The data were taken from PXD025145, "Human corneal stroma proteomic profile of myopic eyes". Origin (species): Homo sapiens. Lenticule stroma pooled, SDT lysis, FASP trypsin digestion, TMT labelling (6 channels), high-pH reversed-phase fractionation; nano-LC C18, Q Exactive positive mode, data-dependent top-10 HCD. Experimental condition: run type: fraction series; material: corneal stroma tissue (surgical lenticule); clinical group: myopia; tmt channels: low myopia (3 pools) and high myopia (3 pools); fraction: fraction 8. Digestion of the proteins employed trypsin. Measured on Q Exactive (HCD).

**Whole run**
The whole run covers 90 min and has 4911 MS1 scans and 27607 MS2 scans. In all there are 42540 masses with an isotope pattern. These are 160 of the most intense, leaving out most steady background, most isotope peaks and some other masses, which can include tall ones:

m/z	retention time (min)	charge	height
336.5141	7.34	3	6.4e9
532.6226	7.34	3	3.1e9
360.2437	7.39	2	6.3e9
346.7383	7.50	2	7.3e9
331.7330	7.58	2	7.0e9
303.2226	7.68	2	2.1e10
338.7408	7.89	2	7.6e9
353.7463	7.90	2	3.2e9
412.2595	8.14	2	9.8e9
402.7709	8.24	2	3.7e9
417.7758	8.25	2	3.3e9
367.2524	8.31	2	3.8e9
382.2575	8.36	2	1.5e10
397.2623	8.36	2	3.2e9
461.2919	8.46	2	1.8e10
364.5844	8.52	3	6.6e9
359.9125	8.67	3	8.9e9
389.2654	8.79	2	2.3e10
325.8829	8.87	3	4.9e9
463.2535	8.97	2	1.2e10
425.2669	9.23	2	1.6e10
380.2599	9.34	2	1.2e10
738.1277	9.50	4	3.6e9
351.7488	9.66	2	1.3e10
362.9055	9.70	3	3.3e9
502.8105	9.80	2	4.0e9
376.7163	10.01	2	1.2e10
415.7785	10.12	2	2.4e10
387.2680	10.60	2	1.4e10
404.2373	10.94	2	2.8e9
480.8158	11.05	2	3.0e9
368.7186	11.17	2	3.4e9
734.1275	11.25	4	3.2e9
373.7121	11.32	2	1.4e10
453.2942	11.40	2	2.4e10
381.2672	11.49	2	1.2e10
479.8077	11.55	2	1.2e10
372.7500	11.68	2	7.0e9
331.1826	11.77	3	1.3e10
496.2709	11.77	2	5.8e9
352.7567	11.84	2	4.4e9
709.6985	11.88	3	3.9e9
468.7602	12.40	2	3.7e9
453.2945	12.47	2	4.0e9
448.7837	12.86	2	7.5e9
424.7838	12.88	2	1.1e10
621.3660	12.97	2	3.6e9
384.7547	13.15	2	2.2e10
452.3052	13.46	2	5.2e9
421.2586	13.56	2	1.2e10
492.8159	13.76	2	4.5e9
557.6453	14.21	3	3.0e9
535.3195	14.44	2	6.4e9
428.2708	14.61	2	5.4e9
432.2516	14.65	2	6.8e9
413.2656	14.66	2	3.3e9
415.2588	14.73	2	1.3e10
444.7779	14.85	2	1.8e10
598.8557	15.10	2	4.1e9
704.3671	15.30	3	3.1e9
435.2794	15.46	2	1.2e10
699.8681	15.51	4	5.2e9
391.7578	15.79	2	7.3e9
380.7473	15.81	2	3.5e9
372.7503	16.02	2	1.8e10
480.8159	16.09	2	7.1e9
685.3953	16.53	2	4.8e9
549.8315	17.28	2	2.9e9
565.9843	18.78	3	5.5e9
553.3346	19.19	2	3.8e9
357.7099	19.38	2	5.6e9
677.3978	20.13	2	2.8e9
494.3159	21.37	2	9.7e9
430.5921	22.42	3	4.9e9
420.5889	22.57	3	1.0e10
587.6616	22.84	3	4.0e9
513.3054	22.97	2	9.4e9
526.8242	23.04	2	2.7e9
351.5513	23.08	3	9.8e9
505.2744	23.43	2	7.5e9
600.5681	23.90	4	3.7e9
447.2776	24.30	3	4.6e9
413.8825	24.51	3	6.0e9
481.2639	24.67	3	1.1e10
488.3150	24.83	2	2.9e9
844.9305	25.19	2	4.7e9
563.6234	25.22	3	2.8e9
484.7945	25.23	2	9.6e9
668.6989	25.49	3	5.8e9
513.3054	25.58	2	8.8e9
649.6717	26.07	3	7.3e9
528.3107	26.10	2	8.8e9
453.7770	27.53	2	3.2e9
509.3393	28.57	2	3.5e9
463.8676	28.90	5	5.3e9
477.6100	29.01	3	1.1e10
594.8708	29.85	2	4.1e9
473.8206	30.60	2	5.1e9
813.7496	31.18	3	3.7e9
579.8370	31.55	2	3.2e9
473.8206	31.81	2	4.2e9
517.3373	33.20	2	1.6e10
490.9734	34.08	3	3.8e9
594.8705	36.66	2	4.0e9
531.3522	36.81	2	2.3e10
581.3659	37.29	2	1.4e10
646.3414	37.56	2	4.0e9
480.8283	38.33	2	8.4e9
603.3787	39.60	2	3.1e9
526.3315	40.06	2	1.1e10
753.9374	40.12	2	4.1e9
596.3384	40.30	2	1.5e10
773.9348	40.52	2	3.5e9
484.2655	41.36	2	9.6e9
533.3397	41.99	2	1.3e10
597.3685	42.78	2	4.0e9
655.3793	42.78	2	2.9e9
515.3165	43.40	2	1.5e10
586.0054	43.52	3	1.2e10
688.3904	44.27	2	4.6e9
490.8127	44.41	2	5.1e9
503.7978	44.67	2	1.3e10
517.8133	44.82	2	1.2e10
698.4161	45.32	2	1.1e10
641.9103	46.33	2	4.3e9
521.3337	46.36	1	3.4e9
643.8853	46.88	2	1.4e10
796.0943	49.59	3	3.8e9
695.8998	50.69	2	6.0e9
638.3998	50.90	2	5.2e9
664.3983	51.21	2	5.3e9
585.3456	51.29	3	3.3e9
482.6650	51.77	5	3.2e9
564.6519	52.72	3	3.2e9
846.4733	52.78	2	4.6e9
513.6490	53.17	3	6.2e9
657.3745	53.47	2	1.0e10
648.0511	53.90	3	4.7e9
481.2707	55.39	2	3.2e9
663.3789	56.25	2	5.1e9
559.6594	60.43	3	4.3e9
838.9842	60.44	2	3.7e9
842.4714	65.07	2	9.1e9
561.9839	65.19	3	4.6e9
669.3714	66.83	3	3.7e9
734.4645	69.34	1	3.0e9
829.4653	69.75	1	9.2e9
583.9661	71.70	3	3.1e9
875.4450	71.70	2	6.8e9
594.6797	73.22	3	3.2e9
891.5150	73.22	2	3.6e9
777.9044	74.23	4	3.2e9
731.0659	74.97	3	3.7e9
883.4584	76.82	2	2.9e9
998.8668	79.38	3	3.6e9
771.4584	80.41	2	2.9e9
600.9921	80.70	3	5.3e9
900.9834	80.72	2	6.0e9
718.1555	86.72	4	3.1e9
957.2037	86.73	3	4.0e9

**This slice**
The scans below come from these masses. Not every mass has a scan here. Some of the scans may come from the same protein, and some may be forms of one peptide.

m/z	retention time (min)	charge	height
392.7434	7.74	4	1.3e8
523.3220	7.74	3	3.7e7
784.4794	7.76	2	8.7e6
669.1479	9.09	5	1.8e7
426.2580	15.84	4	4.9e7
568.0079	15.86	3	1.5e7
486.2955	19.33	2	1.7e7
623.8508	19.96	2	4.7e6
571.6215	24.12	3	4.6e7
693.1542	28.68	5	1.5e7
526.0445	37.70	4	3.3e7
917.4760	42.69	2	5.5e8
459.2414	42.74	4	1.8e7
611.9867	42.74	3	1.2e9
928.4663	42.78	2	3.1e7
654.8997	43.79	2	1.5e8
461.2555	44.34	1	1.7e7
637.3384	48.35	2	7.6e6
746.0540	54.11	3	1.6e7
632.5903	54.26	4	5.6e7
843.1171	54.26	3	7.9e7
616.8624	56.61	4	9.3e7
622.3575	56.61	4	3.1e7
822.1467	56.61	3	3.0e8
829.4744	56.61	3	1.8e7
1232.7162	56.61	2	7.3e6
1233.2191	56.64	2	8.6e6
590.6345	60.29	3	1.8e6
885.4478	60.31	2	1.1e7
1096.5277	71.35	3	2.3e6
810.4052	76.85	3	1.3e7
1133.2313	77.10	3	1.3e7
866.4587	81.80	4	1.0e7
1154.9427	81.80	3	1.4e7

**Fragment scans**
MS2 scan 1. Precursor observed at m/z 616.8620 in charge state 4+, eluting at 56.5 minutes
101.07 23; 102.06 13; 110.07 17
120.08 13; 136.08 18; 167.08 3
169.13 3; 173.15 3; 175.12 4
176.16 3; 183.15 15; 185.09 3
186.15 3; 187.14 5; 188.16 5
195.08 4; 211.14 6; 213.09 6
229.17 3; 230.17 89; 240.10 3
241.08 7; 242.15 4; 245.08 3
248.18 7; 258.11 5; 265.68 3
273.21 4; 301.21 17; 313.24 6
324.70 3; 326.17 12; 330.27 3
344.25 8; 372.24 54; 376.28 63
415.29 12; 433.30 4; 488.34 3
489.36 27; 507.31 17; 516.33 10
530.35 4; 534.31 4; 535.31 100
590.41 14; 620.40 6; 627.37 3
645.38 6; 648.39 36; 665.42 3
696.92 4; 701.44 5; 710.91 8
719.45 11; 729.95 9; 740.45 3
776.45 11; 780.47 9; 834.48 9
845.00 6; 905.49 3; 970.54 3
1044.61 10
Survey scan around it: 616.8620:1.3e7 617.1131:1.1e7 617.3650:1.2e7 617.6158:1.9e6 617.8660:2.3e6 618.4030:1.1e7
Peaks accounted for:
535.31 b3
230.17 cleaved tag
376.28 y1
372.24 b2
648.39 b4
489.36 y2
101.07 imm. Q
136.08 imm. Y
507.31 a3
301.21 b1
183.15 internal-PL-CO
590.41 y3
102.06 imm. E
415.29 internal-GK[+229.1629]
326.17 internal-PLD
776.45 b5
719.45 y4
1044.61 y7
516.33 internal-TGK[+229.1629]
780.47 y10^2+
729.95 y9^2+
834.48 y5
344.25 a2
710.91 b9^2+
620.40 a4
645.38 internal-ETGK[+229.1629]
845.00 y11^2+
211.14 internal-PL
701.44 y8^2+
258.11 internal-QE
273.21 a1
242.15 internal-LQ
905.49 b6
245.08 internal-DE
240.10 internal-QE-H2O
Match: [+229.1629]-AAYLQETGK[+229.1629]PLDETLK[+229.1629]
Chance of being right: 0.99
Protein: Annexin A1 (ANXA1, P04083)

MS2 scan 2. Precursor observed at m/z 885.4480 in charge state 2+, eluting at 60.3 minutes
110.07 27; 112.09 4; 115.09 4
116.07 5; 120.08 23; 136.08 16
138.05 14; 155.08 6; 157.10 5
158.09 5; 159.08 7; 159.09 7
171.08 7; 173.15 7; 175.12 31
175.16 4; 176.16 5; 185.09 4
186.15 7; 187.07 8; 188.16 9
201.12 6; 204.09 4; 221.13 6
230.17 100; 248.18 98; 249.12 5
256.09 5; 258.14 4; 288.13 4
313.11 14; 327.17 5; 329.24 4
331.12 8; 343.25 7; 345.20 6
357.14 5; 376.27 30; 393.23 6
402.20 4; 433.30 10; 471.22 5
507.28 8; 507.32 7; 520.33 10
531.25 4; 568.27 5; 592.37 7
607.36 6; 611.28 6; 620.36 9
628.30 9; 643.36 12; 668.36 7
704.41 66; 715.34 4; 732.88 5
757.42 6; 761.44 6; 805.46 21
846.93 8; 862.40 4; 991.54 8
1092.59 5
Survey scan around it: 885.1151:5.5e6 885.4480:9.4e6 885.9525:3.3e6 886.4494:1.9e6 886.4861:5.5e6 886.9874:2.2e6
Peaks accounted for:
230.17 cleaved tag
704.41 y5
376.27 y1
120.08 imm. F
805.46 y6
313.11 b4-H2O
433.30 y2
520.33 y3
187.07 b2
331.12 b4
991.54 y7
159.09 imm. W
159.08 a2
607.36 y4
256.09 b3-H2O
1092.59 y8
258.14 internal-GVT
Match: DASGVTFTWTPSSGK[+229.1629]
Chance of being right: 0.99
Protein: Immunoglobulin heavy constant alpha 1 (IGHA1, P01876)

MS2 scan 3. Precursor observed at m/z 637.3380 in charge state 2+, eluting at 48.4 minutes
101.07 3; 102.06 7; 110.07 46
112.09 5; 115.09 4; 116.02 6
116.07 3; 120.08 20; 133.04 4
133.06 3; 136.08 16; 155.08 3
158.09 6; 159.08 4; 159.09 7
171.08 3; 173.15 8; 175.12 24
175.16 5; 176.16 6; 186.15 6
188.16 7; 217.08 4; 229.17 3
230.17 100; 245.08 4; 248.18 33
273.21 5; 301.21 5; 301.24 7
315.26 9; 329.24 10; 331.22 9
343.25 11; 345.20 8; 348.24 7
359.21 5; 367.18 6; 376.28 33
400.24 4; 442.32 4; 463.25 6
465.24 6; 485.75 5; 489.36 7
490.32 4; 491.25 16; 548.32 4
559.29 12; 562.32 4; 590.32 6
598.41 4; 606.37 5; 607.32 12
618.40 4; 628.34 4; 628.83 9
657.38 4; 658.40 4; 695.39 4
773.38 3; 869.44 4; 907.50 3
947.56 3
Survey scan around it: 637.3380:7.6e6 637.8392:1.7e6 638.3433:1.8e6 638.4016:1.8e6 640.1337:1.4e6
Peaks accounted for: -
Match: not identified

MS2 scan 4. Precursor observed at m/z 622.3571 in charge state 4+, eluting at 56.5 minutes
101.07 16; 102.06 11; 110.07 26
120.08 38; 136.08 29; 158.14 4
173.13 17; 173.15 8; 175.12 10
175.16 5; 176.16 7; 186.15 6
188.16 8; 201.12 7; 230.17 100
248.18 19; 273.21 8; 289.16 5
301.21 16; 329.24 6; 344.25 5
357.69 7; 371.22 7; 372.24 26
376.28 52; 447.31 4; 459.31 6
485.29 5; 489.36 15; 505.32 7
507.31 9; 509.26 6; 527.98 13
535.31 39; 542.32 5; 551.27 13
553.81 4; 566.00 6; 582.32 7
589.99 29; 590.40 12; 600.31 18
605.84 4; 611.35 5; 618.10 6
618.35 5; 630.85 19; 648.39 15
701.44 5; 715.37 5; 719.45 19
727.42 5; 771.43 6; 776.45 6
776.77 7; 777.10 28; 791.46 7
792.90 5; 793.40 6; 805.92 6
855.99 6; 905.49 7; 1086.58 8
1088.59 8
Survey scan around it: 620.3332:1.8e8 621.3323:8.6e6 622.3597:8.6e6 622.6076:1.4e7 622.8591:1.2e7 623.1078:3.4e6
Compared with scan 1, the neutral mass is about 21.98 Da heavier. The peaks in common include that scan's b3, b4, b5, b6, y1, y2, y3 and y4. Moved by the same mass, divided by the ion's charge: that scan's y10^2+ to 791.46, y11^2+ to 855.99.
Peaks accounted for:
230.17 cleaved tag
376.28 y1
535.31 b3
136.08 imm. Y
372.24 b2
719.45 y4
101.07 imm. Q
301.21 b1
489.36 y2
648.39 b4
527.98 y10^3+
590.40 y3
102.06 imm. E
507.31 a3
273.21 a1
791.46 y10^2+
905.49 b6
776.45 b5
855.99 y11^2+
618.10 precursor-NH3^4+
344.25 a2
701.44 y4-H2O
618.35 precursor-NH3^4+ iso1
Match: [+229.1629]-AAYLQETGK[+229.1629]PLDETLK[+229.1629] and a sodium ion in place of a proton (+21.982 Da), position not fixed by the fragments
Chance of being right: 0.90
Protein: Annexin A1 (ANXA1, P04083)

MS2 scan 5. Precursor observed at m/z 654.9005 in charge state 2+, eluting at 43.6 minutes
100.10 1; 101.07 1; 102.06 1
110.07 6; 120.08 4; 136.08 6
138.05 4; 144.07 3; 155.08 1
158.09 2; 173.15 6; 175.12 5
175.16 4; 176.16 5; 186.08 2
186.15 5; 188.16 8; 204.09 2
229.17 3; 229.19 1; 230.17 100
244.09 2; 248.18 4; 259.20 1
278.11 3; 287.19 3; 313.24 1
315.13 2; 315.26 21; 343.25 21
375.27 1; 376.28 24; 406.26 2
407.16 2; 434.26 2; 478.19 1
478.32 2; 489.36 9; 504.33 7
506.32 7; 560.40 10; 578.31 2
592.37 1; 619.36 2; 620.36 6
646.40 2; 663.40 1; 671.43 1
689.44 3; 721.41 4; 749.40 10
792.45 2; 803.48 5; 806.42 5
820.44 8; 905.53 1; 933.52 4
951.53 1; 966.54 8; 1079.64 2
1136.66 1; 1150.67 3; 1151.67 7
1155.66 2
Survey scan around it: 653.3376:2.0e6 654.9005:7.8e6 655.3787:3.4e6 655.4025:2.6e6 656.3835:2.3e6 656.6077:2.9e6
Peaks accounted for:
230.17 cleaved tag
376.28 y1
315.26 a1
343.25 b1
749.40 b4
560.40 y3
489.36 y2
820.44 b5
966.54 y6
506.32 b2
136.08 imm. Y
620.36 b3
803.48 y5
721.41 a4
933.52 b6
689.44 y4
315.13 internal-NEA
407.16 internal-YNE
478.32 a2
792.45 a5
671.43 y4-H2O
592.37 a3
102.06 imm. E
478.19 internal-YNEA
905.53 a6
Match: [+229.1629]-IYNEALK[+229.1629]
Chance of being right: 0.98
Protein: Protein S100-A6 (S100A6, P06703) (or a close relative)

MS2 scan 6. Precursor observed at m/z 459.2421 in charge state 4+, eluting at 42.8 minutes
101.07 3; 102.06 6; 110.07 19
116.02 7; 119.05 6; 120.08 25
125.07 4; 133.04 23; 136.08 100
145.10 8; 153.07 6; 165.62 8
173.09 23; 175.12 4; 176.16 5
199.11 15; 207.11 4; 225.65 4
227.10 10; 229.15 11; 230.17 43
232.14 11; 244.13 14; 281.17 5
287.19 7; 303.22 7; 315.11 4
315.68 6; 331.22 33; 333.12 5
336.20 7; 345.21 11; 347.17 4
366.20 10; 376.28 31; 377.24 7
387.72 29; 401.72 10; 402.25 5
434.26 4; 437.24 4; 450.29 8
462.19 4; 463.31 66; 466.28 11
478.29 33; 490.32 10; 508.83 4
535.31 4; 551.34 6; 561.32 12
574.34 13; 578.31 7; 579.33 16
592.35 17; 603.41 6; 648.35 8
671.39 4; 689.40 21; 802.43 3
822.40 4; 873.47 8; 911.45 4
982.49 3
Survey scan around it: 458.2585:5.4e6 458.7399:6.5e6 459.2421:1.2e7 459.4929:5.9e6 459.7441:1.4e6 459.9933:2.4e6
Peaks accounted for:
136.08 imm. Y
463.31 y2
230.17 cleaved tag
331.22 b1
478.29 b2
376.28 y1
120.08 imm. F
133.04 imm. C(cam)
173.09 internal-TA
689.40 y4
592.35 y3
579.33 b3
199.11 internal-PE-CO
244.13 internal-TAA
574.34 y3-H2O
561.32 b3-H2O
345.21 y4^2+
227.10 internal-PE
145.10 internal-TA-CO
450.29 a2
336.20 y4-H2O^2+
303.22 a1
102.06 imm. E
551.34 a3
333.12 internal-C[+57.0215]TA
822.40 b5-H2O
315.11 internal-C[+57.0215]TA-H2O
671.39 y4-H2O
911.45 b6
982.49 b7
Match: [+229.1629]-TFTC[+57.0215]TAAYPESK[+229.1629]
Chance of being right: 0.99
Protein: Immunoglobulin heavy constant alpha 1 (IGHA1, P01876)

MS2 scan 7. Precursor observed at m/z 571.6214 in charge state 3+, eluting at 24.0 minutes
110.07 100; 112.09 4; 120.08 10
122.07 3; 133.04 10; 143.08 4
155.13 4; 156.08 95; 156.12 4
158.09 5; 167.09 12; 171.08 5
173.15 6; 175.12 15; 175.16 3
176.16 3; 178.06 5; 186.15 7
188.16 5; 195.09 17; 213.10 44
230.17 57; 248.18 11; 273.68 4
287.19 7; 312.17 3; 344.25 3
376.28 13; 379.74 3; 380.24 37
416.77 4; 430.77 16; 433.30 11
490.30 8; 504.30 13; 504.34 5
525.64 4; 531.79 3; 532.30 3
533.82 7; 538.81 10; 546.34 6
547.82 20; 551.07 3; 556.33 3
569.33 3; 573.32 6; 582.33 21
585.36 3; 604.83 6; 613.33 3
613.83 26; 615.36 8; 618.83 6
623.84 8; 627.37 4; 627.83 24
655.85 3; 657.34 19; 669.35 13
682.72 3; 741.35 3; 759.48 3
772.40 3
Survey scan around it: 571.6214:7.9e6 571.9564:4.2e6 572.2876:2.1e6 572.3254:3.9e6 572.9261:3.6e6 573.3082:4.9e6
Peaks accounted for:
110.07 imm. H
156.08 y1
230.17 cleaved tag
213.10 y2
380.24 b3^2+
627.83 b7^2+
547.82 b6^2+
195.09 y2-H2O
430.77 b4^2+
504.30 b5^2+
120.08 imm. F
133.04 imm. C(cam)
538.81 b6-H2O^2+
618.83 b7-H2O^2+
312.17 y3
759.48 b3
Match: [+229.1629]-K[+229.1629]GDTFSC[+57.0215]M[+15.9949]VGH
Chance of being right: 0.99
Protein: Immunoglobulin heavy constant alpha 1 (IGHA1, P01876)

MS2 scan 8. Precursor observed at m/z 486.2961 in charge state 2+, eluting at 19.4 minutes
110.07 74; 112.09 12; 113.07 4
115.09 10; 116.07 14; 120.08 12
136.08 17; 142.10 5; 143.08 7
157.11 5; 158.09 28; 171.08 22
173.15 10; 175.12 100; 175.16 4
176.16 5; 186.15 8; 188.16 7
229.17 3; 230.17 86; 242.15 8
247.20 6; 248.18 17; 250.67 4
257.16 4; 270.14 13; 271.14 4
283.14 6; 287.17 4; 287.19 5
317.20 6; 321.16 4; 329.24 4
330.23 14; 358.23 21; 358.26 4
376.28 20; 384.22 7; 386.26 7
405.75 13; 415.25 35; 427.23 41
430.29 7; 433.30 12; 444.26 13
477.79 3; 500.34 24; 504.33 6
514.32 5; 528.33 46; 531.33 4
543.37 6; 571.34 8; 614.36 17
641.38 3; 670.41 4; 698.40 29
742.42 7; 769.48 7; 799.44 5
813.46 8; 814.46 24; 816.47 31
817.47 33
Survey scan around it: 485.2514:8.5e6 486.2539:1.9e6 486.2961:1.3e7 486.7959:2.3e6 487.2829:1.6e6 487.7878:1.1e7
Peaks accounted for:
175.12 y1
230.17 cleaved tag
528.33 b3
427.23 y4-NH3
415.25 b2
698.40 b5
158.09 y1-NH3
500.34 a3
358.23 b1
614.36 y6
330.23 a1
444.26 y4
270.14 internal-P[+15.9949]GV
112.09 imm. R-NH3
157.11 y1-H2O
257.16 y2-NH3
670.41 a5
477.79 precursor-NH3^2+
641.38 b4
Match: [+229.1629]-QGLP[+15.9949]GVR
Chance of being right: 0.90
Protein: Collagen alpha-1(XVI) chain (COL16A1, Q07092)

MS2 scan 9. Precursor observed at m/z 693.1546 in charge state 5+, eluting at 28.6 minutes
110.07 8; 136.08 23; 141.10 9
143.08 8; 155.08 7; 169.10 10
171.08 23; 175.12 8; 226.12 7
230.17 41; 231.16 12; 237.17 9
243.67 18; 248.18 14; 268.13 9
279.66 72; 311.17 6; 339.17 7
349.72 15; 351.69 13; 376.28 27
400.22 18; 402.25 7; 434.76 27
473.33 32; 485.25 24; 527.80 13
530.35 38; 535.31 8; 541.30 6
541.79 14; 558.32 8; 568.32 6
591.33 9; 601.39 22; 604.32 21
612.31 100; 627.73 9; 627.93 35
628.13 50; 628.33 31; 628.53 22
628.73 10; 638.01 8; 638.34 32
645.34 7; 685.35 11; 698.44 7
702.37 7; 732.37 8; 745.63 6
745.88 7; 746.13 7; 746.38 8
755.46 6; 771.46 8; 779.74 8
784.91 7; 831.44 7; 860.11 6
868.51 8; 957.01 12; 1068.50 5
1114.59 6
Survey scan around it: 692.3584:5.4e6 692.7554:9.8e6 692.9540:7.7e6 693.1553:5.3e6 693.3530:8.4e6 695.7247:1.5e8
Peaks accounted for: -
Match: unidentified

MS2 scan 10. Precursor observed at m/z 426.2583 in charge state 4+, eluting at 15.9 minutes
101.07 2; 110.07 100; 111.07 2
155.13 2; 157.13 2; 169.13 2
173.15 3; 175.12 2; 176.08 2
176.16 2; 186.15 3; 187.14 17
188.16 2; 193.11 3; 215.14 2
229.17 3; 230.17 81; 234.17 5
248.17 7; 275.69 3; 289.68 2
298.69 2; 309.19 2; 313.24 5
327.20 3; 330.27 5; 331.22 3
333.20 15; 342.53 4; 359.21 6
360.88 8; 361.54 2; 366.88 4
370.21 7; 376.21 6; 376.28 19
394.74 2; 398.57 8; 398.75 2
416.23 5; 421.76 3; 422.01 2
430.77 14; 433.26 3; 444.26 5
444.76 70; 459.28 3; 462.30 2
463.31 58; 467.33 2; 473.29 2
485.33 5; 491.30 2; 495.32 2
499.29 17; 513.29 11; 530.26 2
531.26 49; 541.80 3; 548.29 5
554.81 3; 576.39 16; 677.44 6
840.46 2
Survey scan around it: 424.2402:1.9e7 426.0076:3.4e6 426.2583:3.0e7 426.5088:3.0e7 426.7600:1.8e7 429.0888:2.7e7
Peaks accounted for:
110.07 imm. H
230.17 cleaved tag
444.76 b4^2+
463.31 y2
531.26 b3
376.28 y1
187.14 internal-TL-CO
576.39 y3
513.29 b5^2+
376.21 b6^3+
677.44 y4
359.21 b1
416.23 b2
342.53 b5^3+
331.22 a1
554.81 b6-H2O^2+
421.76 precursor-H2O^4+
467.33 internal-K[+229.1629]H-CO
422.01 precursor-NH3^4+
215.14 internal-TL
398.75 y5-H2O^2+
473.29 internal-DK[+229.1629]
495.32 internal-K[+229.1629]H
Match: [+229.1629]-EGDK[+229.1629]HTLSK[+229.1629]
Chance of being right: 0.99
Protein: Protein S100-A6 (S100A6, P06703)

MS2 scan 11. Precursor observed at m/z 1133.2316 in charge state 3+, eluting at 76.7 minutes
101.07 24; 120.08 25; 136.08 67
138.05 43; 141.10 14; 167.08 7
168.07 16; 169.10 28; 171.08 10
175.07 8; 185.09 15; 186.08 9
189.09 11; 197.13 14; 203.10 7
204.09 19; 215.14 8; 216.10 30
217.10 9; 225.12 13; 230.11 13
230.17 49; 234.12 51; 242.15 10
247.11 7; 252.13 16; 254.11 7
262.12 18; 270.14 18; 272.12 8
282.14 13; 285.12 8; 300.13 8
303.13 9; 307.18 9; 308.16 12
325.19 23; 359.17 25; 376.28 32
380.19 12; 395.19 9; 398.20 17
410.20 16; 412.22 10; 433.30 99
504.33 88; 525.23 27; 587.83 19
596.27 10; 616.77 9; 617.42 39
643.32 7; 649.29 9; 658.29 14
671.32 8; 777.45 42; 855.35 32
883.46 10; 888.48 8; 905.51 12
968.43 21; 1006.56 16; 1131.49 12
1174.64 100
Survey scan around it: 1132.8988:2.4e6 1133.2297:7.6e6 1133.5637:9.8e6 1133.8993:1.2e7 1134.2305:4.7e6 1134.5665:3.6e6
Peaks accounted for:
1174.64 y9
433.30 y2
504.33 y3
136.08 imm. Y
234.12 a2
230.17 cleaved tag
777.45 y5
617.42 y4
376.28 y1
216.10 internal-SQ
169.10 internal-PA
525.23 internal-PPSQD
359.17 b3
120.08 imm. F
101.07 imm. Q
587.83 y9^2+
262.12 b2
270.14 internal-PAT
398.20 internal-PATQ
1006.56 y7
252.13 internal-PAT-H2O
410.20 internal-PPSQ
185.09 internal-PS
141.10 internal-PA-CO
197.13 internal-LT-H2O
230.11 internal-TQ
282.14 internal-PPS
905.51 y6
189.09 internal-TS
171.08 internal-TS-H2O
596.27 internal-PPSQDA
242.15 internal-QL
303.13 internal-SSQ
215.14 internal-LT
175.07 internal-SS
285.12 internal-SSQ-H2O
671.32 b6
888.48 y6-NH3
203.10 internal-TT
643.32 a6
167.08 internal-PS-H2O
Match: NFPPSQDASGDLYTTSSQLTLPATQC[+57.0215]LAGK[+229.1629]
Chance of being right: 0.90
Protein: Immunoglobulin heavy constant alpha 1 (IGHA1, P01876)

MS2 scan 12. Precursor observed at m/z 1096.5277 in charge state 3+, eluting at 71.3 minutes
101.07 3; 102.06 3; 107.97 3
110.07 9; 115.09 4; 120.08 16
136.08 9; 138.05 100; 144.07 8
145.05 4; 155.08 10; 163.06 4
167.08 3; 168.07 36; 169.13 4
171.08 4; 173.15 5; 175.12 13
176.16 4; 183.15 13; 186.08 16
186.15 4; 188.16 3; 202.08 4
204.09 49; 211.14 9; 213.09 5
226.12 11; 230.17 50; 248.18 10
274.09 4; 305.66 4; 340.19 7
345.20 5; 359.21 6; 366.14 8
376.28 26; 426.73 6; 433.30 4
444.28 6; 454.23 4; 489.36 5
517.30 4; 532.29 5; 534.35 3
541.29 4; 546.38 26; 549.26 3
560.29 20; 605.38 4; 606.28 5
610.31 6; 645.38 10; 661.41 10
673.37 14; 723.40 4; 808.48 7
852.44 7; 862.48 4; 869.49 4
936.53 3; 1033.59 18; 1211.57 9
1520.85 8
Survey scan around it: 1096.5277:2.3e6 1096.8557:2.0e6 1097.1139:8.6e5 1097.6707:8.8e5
Peaks accounted for: -
Match: no reliable match

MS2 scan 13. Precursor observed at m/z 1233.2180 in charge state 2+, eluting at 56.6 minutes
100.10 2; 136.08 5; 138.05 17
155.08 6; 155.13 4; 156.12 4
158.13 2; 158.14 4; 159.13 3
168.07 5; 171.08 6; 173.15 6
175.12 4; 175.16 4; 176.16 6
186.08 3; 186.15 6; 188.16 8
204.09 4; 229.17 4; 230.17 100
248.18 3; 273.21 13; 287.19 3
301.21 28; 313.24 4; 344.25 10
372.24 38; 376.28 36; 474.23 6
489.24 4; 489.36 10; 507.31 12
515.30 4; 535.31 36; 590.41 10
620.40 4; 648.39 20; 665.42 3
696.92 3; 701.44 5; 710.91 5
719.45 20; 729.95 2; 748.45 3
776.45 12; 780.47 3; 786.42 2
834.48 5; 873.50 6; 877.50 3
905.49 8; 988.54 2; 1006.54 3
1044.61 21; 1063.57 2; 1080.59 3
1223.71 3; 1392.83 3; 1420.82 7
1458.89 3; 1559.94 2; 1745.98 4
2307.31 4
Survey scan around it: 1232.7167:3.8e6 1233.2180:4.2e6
Peaks accounted for:
230.17 cleaved tag
372.24 b2
535.31 b3
376.28 y1
301.21 b1
1044.61 y7
719.45 y4
648.39 b4
273.21 a1
776.45 b5
507.31 a3
489.36 y2
590.41 y3
344.25 a2
905.49 b6
1420.82 b9
873.50 b12^2+
701.44 y8^2+
834.48 y5
710.91 b9^2+
136.08 imm. Y
620.40 a4
1745.98 b12
1392.83 a9
1006.54 b7
748.45 a5
1458.89 y9
877.50 a6
780.47 y10^2+
1223.71 precursor-H2O^2+
1559.94 y10
1063.57 b8
729.95 y9^2+
988.54 b14^2+
Match: [+229.1629]-AAYLQETGK[+229.1629]PLDETLK[+229.1629] with an M+1 precursor
Chance of being right: 0.99
Protein: Annexin A1 (ANXA1, P04083)

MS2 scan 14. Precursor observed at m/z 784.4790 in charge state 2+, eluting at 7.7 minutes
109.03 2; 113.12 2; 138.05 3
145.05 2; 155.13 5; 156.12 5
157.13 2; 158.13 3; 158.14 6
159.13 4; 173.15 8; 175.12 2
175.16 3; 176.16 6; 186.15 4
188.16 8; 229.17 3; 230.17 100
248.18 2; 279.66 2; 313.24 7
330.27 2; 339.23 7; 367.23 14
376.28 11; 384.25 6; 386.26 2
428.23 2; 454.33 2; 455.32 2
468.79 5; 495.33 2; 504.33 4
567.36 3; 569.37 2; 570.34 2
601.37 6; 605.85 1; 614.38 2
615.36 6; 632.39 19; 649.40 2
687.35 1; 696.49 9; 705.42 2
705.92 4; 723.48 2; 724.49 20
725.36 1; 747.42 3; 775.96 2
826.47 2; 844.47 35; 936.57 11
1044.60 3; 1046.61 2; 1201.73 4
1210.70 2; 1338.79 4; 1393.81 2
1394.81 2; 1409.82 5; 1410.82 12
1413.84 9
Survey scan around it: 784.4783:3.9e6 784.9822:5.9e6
Peaks accounted for:
230.17 cleaved tag
844.47 y5
724.49 b2
632.39 y3
367.23 b1
376.28 y1
936.57 b4
696.49 a2
339.23 a1
615.36 y3-NH3
601.37 y6^2+
468.79 b4^2+
504.33 y2
1201.73 y6
747.42 y4
775.96 precursor-NH3^2+
1046.61 b5-H2O
826.47 y5-H2O
614.38 y3-H2O
Match: [+229.1629]-HK[+229.1629]PDQQK[+229.1629]
Chance of being right: 0.99
Protein: Transketolase (TKT, P29401)

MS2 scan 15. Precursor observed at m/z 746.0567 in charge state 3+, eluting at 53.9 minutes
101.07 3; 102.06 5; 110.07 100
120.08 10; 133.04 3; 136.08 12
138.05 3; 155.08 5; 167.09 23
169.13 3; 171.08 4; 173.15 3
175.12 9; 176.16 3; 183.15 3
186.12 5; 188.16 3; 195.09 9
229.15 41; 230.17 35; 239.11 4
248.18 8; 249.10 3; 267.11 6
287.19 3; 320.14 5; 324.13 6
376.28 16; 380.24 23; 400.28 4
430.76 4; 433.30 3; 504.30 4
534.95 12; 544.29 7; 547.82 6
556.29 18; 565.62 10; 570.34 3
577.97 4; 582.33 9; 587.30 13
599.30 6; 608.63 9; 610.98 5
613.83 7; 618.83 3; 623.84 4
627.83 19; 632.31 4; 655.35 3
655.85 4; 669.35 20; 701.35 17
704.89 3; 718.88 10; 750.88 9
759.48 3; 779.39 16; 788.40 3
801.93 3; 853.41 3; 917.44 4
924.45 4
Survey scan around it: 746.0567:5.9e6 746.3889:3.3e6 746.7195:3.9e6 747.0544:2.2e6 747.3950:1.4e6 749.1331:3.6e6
Relative to scan 7, the neutral mass is about 523.31 Da heavier. Shared peaks include scan 7's b3, b3^2+, b4^2+, b5^2+, b6^2+ and b7^2+.
Peaks accounted for:
110.07 imm. H
229.15 y2
230.17 cleaved tag
380.24 b3^2+
167.09 internal-GH-CO
627.83 b7^2+
701.35 b8^2+
779.39 b10^2+
120.08 imm. F
750.88 b9^2+
195.09 internal-GH
547.82 b6^2+
267.11 internal-HE
324.13 internal-GHE
102.06 imm. E
504.30 b5^2+
430.76 b4^2+
239.11 internal-HE-CO
249.10 internal-HE-H2O
133.04 imm. C(cam)
759.48 b3
618.83 b7-H2O^2+
Match: [+229.1629]-K[+229.1629]GDTFSC[+57.0215]M[+15.9949]VGHEALPL
Chance of being right: 0.99
Protein: Immunoglobulin heavy constant alpha 1 (IGHA1, P01876)

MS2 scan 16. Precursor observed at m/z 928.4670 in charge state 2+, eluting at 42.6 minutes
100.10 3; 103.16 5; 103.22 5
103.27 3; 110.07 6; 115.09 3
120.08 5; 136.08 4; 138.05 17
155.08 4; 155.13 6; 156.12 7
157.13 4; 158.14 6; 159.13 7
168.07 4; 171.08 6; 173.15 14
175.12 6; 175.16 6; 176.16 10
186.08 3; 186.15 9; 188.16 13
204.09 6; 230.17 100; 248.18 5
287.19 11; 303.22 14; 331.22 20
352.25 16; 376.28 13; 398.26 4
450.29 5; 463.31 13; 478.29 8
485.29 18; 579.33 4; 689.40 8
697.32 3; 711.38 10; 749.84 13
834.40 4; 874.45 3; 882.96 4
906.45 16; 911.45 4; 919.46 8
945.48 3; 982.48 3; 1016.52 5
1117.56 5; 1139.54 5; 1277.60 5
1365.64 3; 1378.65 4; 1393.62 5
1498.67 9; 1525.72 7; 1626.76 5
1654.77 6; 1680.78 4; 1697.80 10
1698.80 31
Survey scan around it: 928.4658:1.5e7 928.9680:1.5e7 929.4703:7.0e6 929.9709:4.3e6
Relative to scan 6, this peptide measures about 21.98 Da heavier. Shared peaks include that scan's b1, b2, b3, b6, b7, y1 and y2. Moved by the same mass: that scan's y4 to 711.38.
Peaks accounted for:
230.17 cleaved tag
331.22 b1
303.22 a1
376.28 y1
463.31 y2
711.38 y4
478.29 b2
919.46 precursor-H2O^2+
1525.72 y11
1117.56 y8
120.08 imm. F
1016.52 y7
1393.62 b10
450.29 a2
1277.60 y9
579.33 b3
1378.65 y10
911.45 b6
136.08 imm. Y
874.45 y5
982.48 b7
1365.64 a10
945.48 y6
Match: [+229.1629]-TFTC[+57.0215]TAAYPESK[+229.1629], carrying a sodium ion in place of a proton (+21.982 Da) at an undetermined site
Chance of being right: 0.90
Protein: Immunoglobulin heavy constant alpha 1 (IGHA1, P01876)

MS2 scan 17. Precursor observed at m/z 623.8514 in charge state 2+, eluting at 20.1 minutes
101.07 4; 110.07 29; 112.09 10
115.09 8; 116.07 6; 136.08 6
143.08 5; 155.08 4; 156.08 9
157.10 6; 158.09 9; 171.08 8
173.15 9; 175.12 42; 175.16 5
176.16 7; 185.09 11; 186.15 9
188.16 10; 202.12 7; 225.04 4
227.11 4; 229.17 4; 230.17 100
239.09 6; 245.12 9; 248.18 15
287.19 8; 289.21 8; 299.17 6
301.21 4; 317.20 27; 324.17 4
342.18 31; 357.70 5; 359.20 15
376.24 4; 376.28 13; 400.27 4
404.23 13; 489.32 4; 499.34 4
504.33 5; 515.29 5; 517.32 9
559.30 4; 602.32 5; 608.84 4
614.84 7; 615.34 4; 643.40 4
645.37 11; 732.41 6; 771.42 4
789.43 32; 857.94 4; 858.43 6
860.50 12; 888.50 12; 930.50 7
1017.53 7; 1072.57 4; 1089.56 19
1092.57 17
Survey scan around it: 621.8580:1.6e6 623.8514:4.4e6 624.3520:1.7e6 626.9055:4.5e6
Peaks accounted for: -
Match: unidentified

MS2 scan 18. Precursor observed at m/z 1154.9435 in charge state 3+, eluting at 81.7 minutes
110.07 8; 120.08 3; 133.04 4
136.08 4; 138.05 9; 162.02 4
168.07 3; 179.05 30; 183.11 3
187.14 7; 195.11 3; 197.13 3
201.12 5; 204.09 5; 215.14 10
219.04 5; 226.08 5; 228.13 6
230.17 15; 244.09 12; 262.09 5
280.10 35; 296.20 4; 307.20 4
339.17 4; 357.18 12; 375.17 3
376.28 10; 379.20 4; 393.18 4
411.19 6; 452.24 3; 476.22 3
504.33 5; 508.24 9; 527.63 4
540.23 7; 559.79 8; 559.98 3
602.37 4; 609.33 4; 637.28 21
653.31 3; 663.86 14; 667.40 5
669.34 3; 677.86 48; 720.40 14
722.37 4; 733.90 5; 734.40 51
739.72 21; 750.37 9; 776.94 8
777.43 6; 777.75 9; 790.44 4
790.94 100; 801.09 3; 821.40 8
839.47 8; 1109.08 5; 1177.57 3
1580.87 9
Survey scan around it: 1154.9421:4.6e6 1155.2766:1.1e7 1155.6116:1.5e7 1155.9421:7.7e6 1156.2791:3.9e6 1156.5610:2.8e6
Peaks accounted for:
790.94 b12^2+
734.40 b11^2+
677.86 b10^2+
280.10 y2
179.05 y1
637.28 internal-PPPSEE
230.17 cleaved tag
357.18 internal-LNE
244.09 internal-NE
215.14 internal-TL
508.24 internal-PPPSE
1580.87 b12
110.07 imm. H
839.47 b13^2+
559.79 b8^2+
540.23 internal-PPSEE
187.14 internal-TL-CO
411.19 internal-PPSE
228.13 internal-LN
1109.08 b18^2+
226.08 internal-NE-H2O
262.09 y2-H2O
201.12 internal-VT
133.04 imm. C(cam)
379.20 internal-PPPS
339.17 internal-LNE-H2O
609.33 b9^2+
393.18 y3
476.22 y4-H2O
653.31 internal-PPSEEL
183.11 internal-VT-H2O
197.13 internal-TL-H2O
195.11 internal-PP
120.08 imm. F
375.17 y3-H2O
669.34 b10-NH3^2+
Match: [+229.1629]-SGNTFRPEVHLLPPPSEELALNELVTLTC[+57.0215]
Chance of being right: 0.90
Protein: Immunoglobulin heavy constant alpha 1 (IGHA1, P01876) (or a close relative)

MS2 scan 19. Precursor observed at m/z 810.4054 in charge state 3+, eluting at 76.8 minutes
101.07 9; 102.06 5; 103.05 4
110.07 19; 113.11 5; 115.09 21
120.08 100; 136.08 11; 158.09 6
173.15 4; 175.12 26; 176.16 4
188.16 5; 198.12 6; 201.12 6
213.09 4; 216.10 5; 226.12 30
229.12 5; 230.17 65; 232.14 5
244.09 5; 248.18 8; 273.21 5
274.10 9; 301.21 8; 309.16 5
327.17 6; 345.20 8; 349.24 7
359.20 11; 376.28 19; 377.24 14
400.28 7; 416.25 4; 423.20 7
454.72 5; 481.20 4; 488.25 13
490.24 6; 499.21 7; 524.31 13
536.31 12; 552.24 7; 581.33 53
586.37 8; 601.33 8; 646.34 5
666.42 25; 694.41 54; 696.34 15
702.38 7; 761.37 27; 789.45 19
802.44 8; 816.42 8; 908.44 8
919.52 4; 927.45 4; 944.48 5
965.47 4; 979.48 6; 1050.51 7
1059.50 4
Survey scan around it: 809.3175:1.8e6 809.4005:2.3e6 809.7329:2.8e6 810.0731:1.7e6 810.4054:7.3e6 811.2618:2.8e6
Peaks accounted for:
120.08 imm. F
230.17 cleaved tag
694.41 b4
581.33 b3
175.12 y1
666.42 a4
377.24 b1
488.25 y4-CH4SO
524.31 b2
359.20 y3-CH4SO
274.10 internal-TGD
101.07 imm. Q
601.33 y5-CH4SO
816.42 y7-CH4SO
499.21 internal-PQTGD
552.24 y4
349.24 a1
423.20 y3
702.38 y6-CH4SO
158.09 y1-NH3
327.17 internal-PQT
102.06 imm. E
309.16 internal-PQT-H2O
944.48 y8-CH4SO
1059.50 y9-CH4SO
919.52 b6
Match: [+229.1629]-FFGLPQTGDLDQNTIETM[+15.9949]R with an M+1 precursor
Chance of being right: 0.85
Also possible: anything else [0.15]
Protein: 72 kDa type IV collagenase (MMP2, P08253)

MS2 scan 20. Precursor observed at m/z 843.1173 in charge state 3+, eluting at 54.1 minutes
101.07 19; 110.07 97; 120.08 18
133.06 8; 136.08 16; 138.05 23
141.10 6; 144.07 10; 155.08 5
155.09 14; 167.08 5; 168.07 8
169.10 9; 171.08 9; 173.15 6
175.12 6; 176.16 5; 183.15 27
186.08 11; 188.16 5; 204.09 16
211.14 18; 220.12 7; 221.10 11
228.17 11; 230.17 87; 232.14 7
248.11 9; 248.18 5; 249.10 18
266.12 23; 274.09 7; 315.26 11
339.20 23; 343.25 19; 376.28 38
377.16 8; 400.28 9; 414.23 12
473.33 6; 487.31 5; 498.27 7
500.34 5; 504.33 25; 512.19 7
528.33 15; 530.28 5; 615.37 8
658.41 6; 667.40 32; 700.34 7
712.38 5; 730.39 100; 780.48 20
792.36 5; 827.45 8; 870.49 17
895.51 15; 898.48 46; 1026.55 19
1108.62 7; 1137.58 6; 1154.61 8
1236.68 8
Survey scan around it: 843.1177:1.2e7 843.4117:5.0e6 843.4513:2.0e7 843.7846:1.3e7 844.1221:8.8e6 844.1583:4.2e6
Peaks accounted for:
730.39 b5
110.07 imm. H
230.17 cleaved tag
898.48 b7
376.28 y1
667.40 y3
183.15 internal-PL-CO
504.33 y2
339.20 internal-PLQ
266.12 internal-QH
780.48 y4
101.07 imm. Q
343.25 b1
1026.55 y6
211.14 internal-PL
870.49 a7
136.08 imm. Y
895.51 y5
528.33 b3
315.26 a1
400.28 b2
169.10 internal-PA
1154.61 y7
615.37 b4
1236.68 b10
827.45 b6
1108.62 b9
512.19 internal-HQMD
1137.58 y7-NH3
141.10 internal-PA-CO
712.38 b5-H2O
487.31 y2-NH3
500.34 a3
Match: [+229.1629]-LGQSDPAPLQHQMDIYQK[+229.1629]
Chance of being right: 0.99
Protein: Transketolase (TKT, P29401)

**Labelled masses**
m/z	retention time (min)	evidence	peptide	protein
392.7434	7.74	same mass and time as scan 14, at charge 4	[+229.1629]-HK[+229.1629]PDQQK[+229.1629]	TKT
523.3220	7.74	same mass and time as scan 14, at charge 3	[+229.1629]-HK[+229.1629]PDQQK[+229.1629]	TKT
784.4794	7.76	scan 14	[+229.1629]-HK[+229.1629]PDQQK[+229.1629]	TKT
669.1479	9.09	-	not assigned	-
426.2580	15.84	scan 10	[+229.1629]-EGDK[+229.1629]HTLSK[+229.1629]	S100A6
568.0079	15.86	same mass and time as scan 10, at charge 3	[+229.1629]-EGDK[+229.1629]HTLSK[+229.1629]	S100A6
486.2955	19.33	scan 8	[+229.1629]-QGLP[+15.9949]GVR	COL16A1
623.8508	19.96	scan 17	not assigned	-
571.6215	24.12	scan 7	[+229.1629]-K[+229.1629]GDTFSC[+57.0215]M[+15.9949]VGH	IGHA1
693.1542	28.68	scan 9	not assigned	-
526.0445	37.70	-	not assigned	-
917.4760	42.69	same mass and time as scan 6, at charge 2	[+229.1629]-TFTC[+57.0215]TAAYPESK[+229.1629]	IGHA1
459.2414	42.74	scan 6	[+229.1629]-TFTC[+57.0215]TAAYPESK[+229.1629]	IGHA1
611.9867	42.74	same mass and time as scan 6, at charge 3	[+229.1629]-TFTC[+57.0215]TAAYPESK[+229.1629]	IGHA1
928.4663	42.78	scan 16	[+229.1629]-TFTC[+57.0215]TAAYPESK[+229.1629] and a sodium ion in place of a proton (+21.982 Da), position not fixed by the fragments	IGHA1
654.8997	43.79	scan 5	[+229.1629]-IYNEALK[+229.1629]	S100A6 (or a close relative)
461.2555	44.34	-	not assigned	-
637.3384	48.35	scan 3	not assigned	-
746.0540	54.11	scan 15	[+229.1629]-K[+229.1629]GDTFSC[+57.0215]M[+15.9949]VGHEALPL	IGHA1
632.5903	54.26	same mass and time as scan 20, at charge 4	[+229.1629]-LGQSDPAPLQHQMDIYQK[+229.1629]	TKT
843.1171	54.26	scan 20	[+229.1629]-LGQSDPAPLQHQMDIYQK[+229.1629]	TKT
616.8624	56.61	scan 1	[+229.1629]-AAYLQETGK[+229.1629]PLDETLK[+229.1629]	ANXA1
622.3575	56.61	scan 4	[+229.1629]-AAYLQETGK[+229.1629]PLDETLK[+229.1629] with a sodium ion in place of a proton (+21.982 Da) (unlocalised)	ANXA1
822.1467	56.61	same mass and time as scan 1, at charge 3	[+229.1629]-AAYLQETGK[+229.1629]PLDETLK[+229.1629]	ANXA1
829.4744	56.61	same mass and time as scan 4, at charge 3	[+229.1629]-AAYLQETGK[+229.1629]PLDETLK[+229.1629] with a sodium ion in place of a proton (+21.982 Da) (unlocalised)	ANXA1
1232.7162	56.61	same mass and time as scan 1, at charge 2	[+229.1629]-AAYLQETGK[+229.1629]PLDETLK[+229.1629]	ANXA1
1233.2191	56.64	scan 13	[+229.1629]-AAYLQETGK[+229.1629]PLDETLK[+229.1629] with an M+1 precursor	ANXA1
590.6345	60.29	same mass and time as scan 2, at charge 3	DASGVTFTWTPSSGK[+229.1629]	IGHA1
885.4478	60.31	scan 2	DASGVTFTWTPSSGK[+229.1629]	IGHA1
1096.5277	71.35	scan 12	not assigned	-
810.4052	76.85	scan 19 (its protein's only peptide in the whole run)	[+229.1629]-FFGLPQTGDLDQNTIETM[+15.9949]R with an M+1 precursor	MMP2 (rests on one peptide)
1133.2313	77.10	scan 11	NFPPSQDASGDLYTTSSQLTLPATQC[+57.0215]LAGK[+229.1629]	IGHA1
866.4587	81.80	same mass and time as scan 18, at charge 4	[+229.1629]-SGNTFRPEVHLLPPPSEELALNELVTLTC[+57.0215]	IGHA1 (or a close relative)
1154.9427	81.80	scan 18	[+229.1629]-SGNTFRPEVHLLPPPSEELALNELVTLTC[+57.0215]	IGHA1 (or a close relative)

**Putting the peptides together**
- Scans 2, 6, 7, 11, 15, 16 and 18: 6 peptides of Immunoglobulin heavy constant alpha 1 (IGHA1, P01876). These scans cover residues 52-81, 154-168, 201-212, 222-250 and 307-322 of its 398 residues. 1 of the peptides could also come from a close relative.
- Scans 5 and 10: 2 peptides of Protein S100-A6 (S100A6, P06703). These scans cover residues 23-31 and 83-89 of its 90 residues. 1 of the peptides could also come from a close relative.
- Scans 14 and 20: 2 peptides of Transketolase (TKT, P29401). These scans cover residues 5-11 and 187-204 of its 623 residues.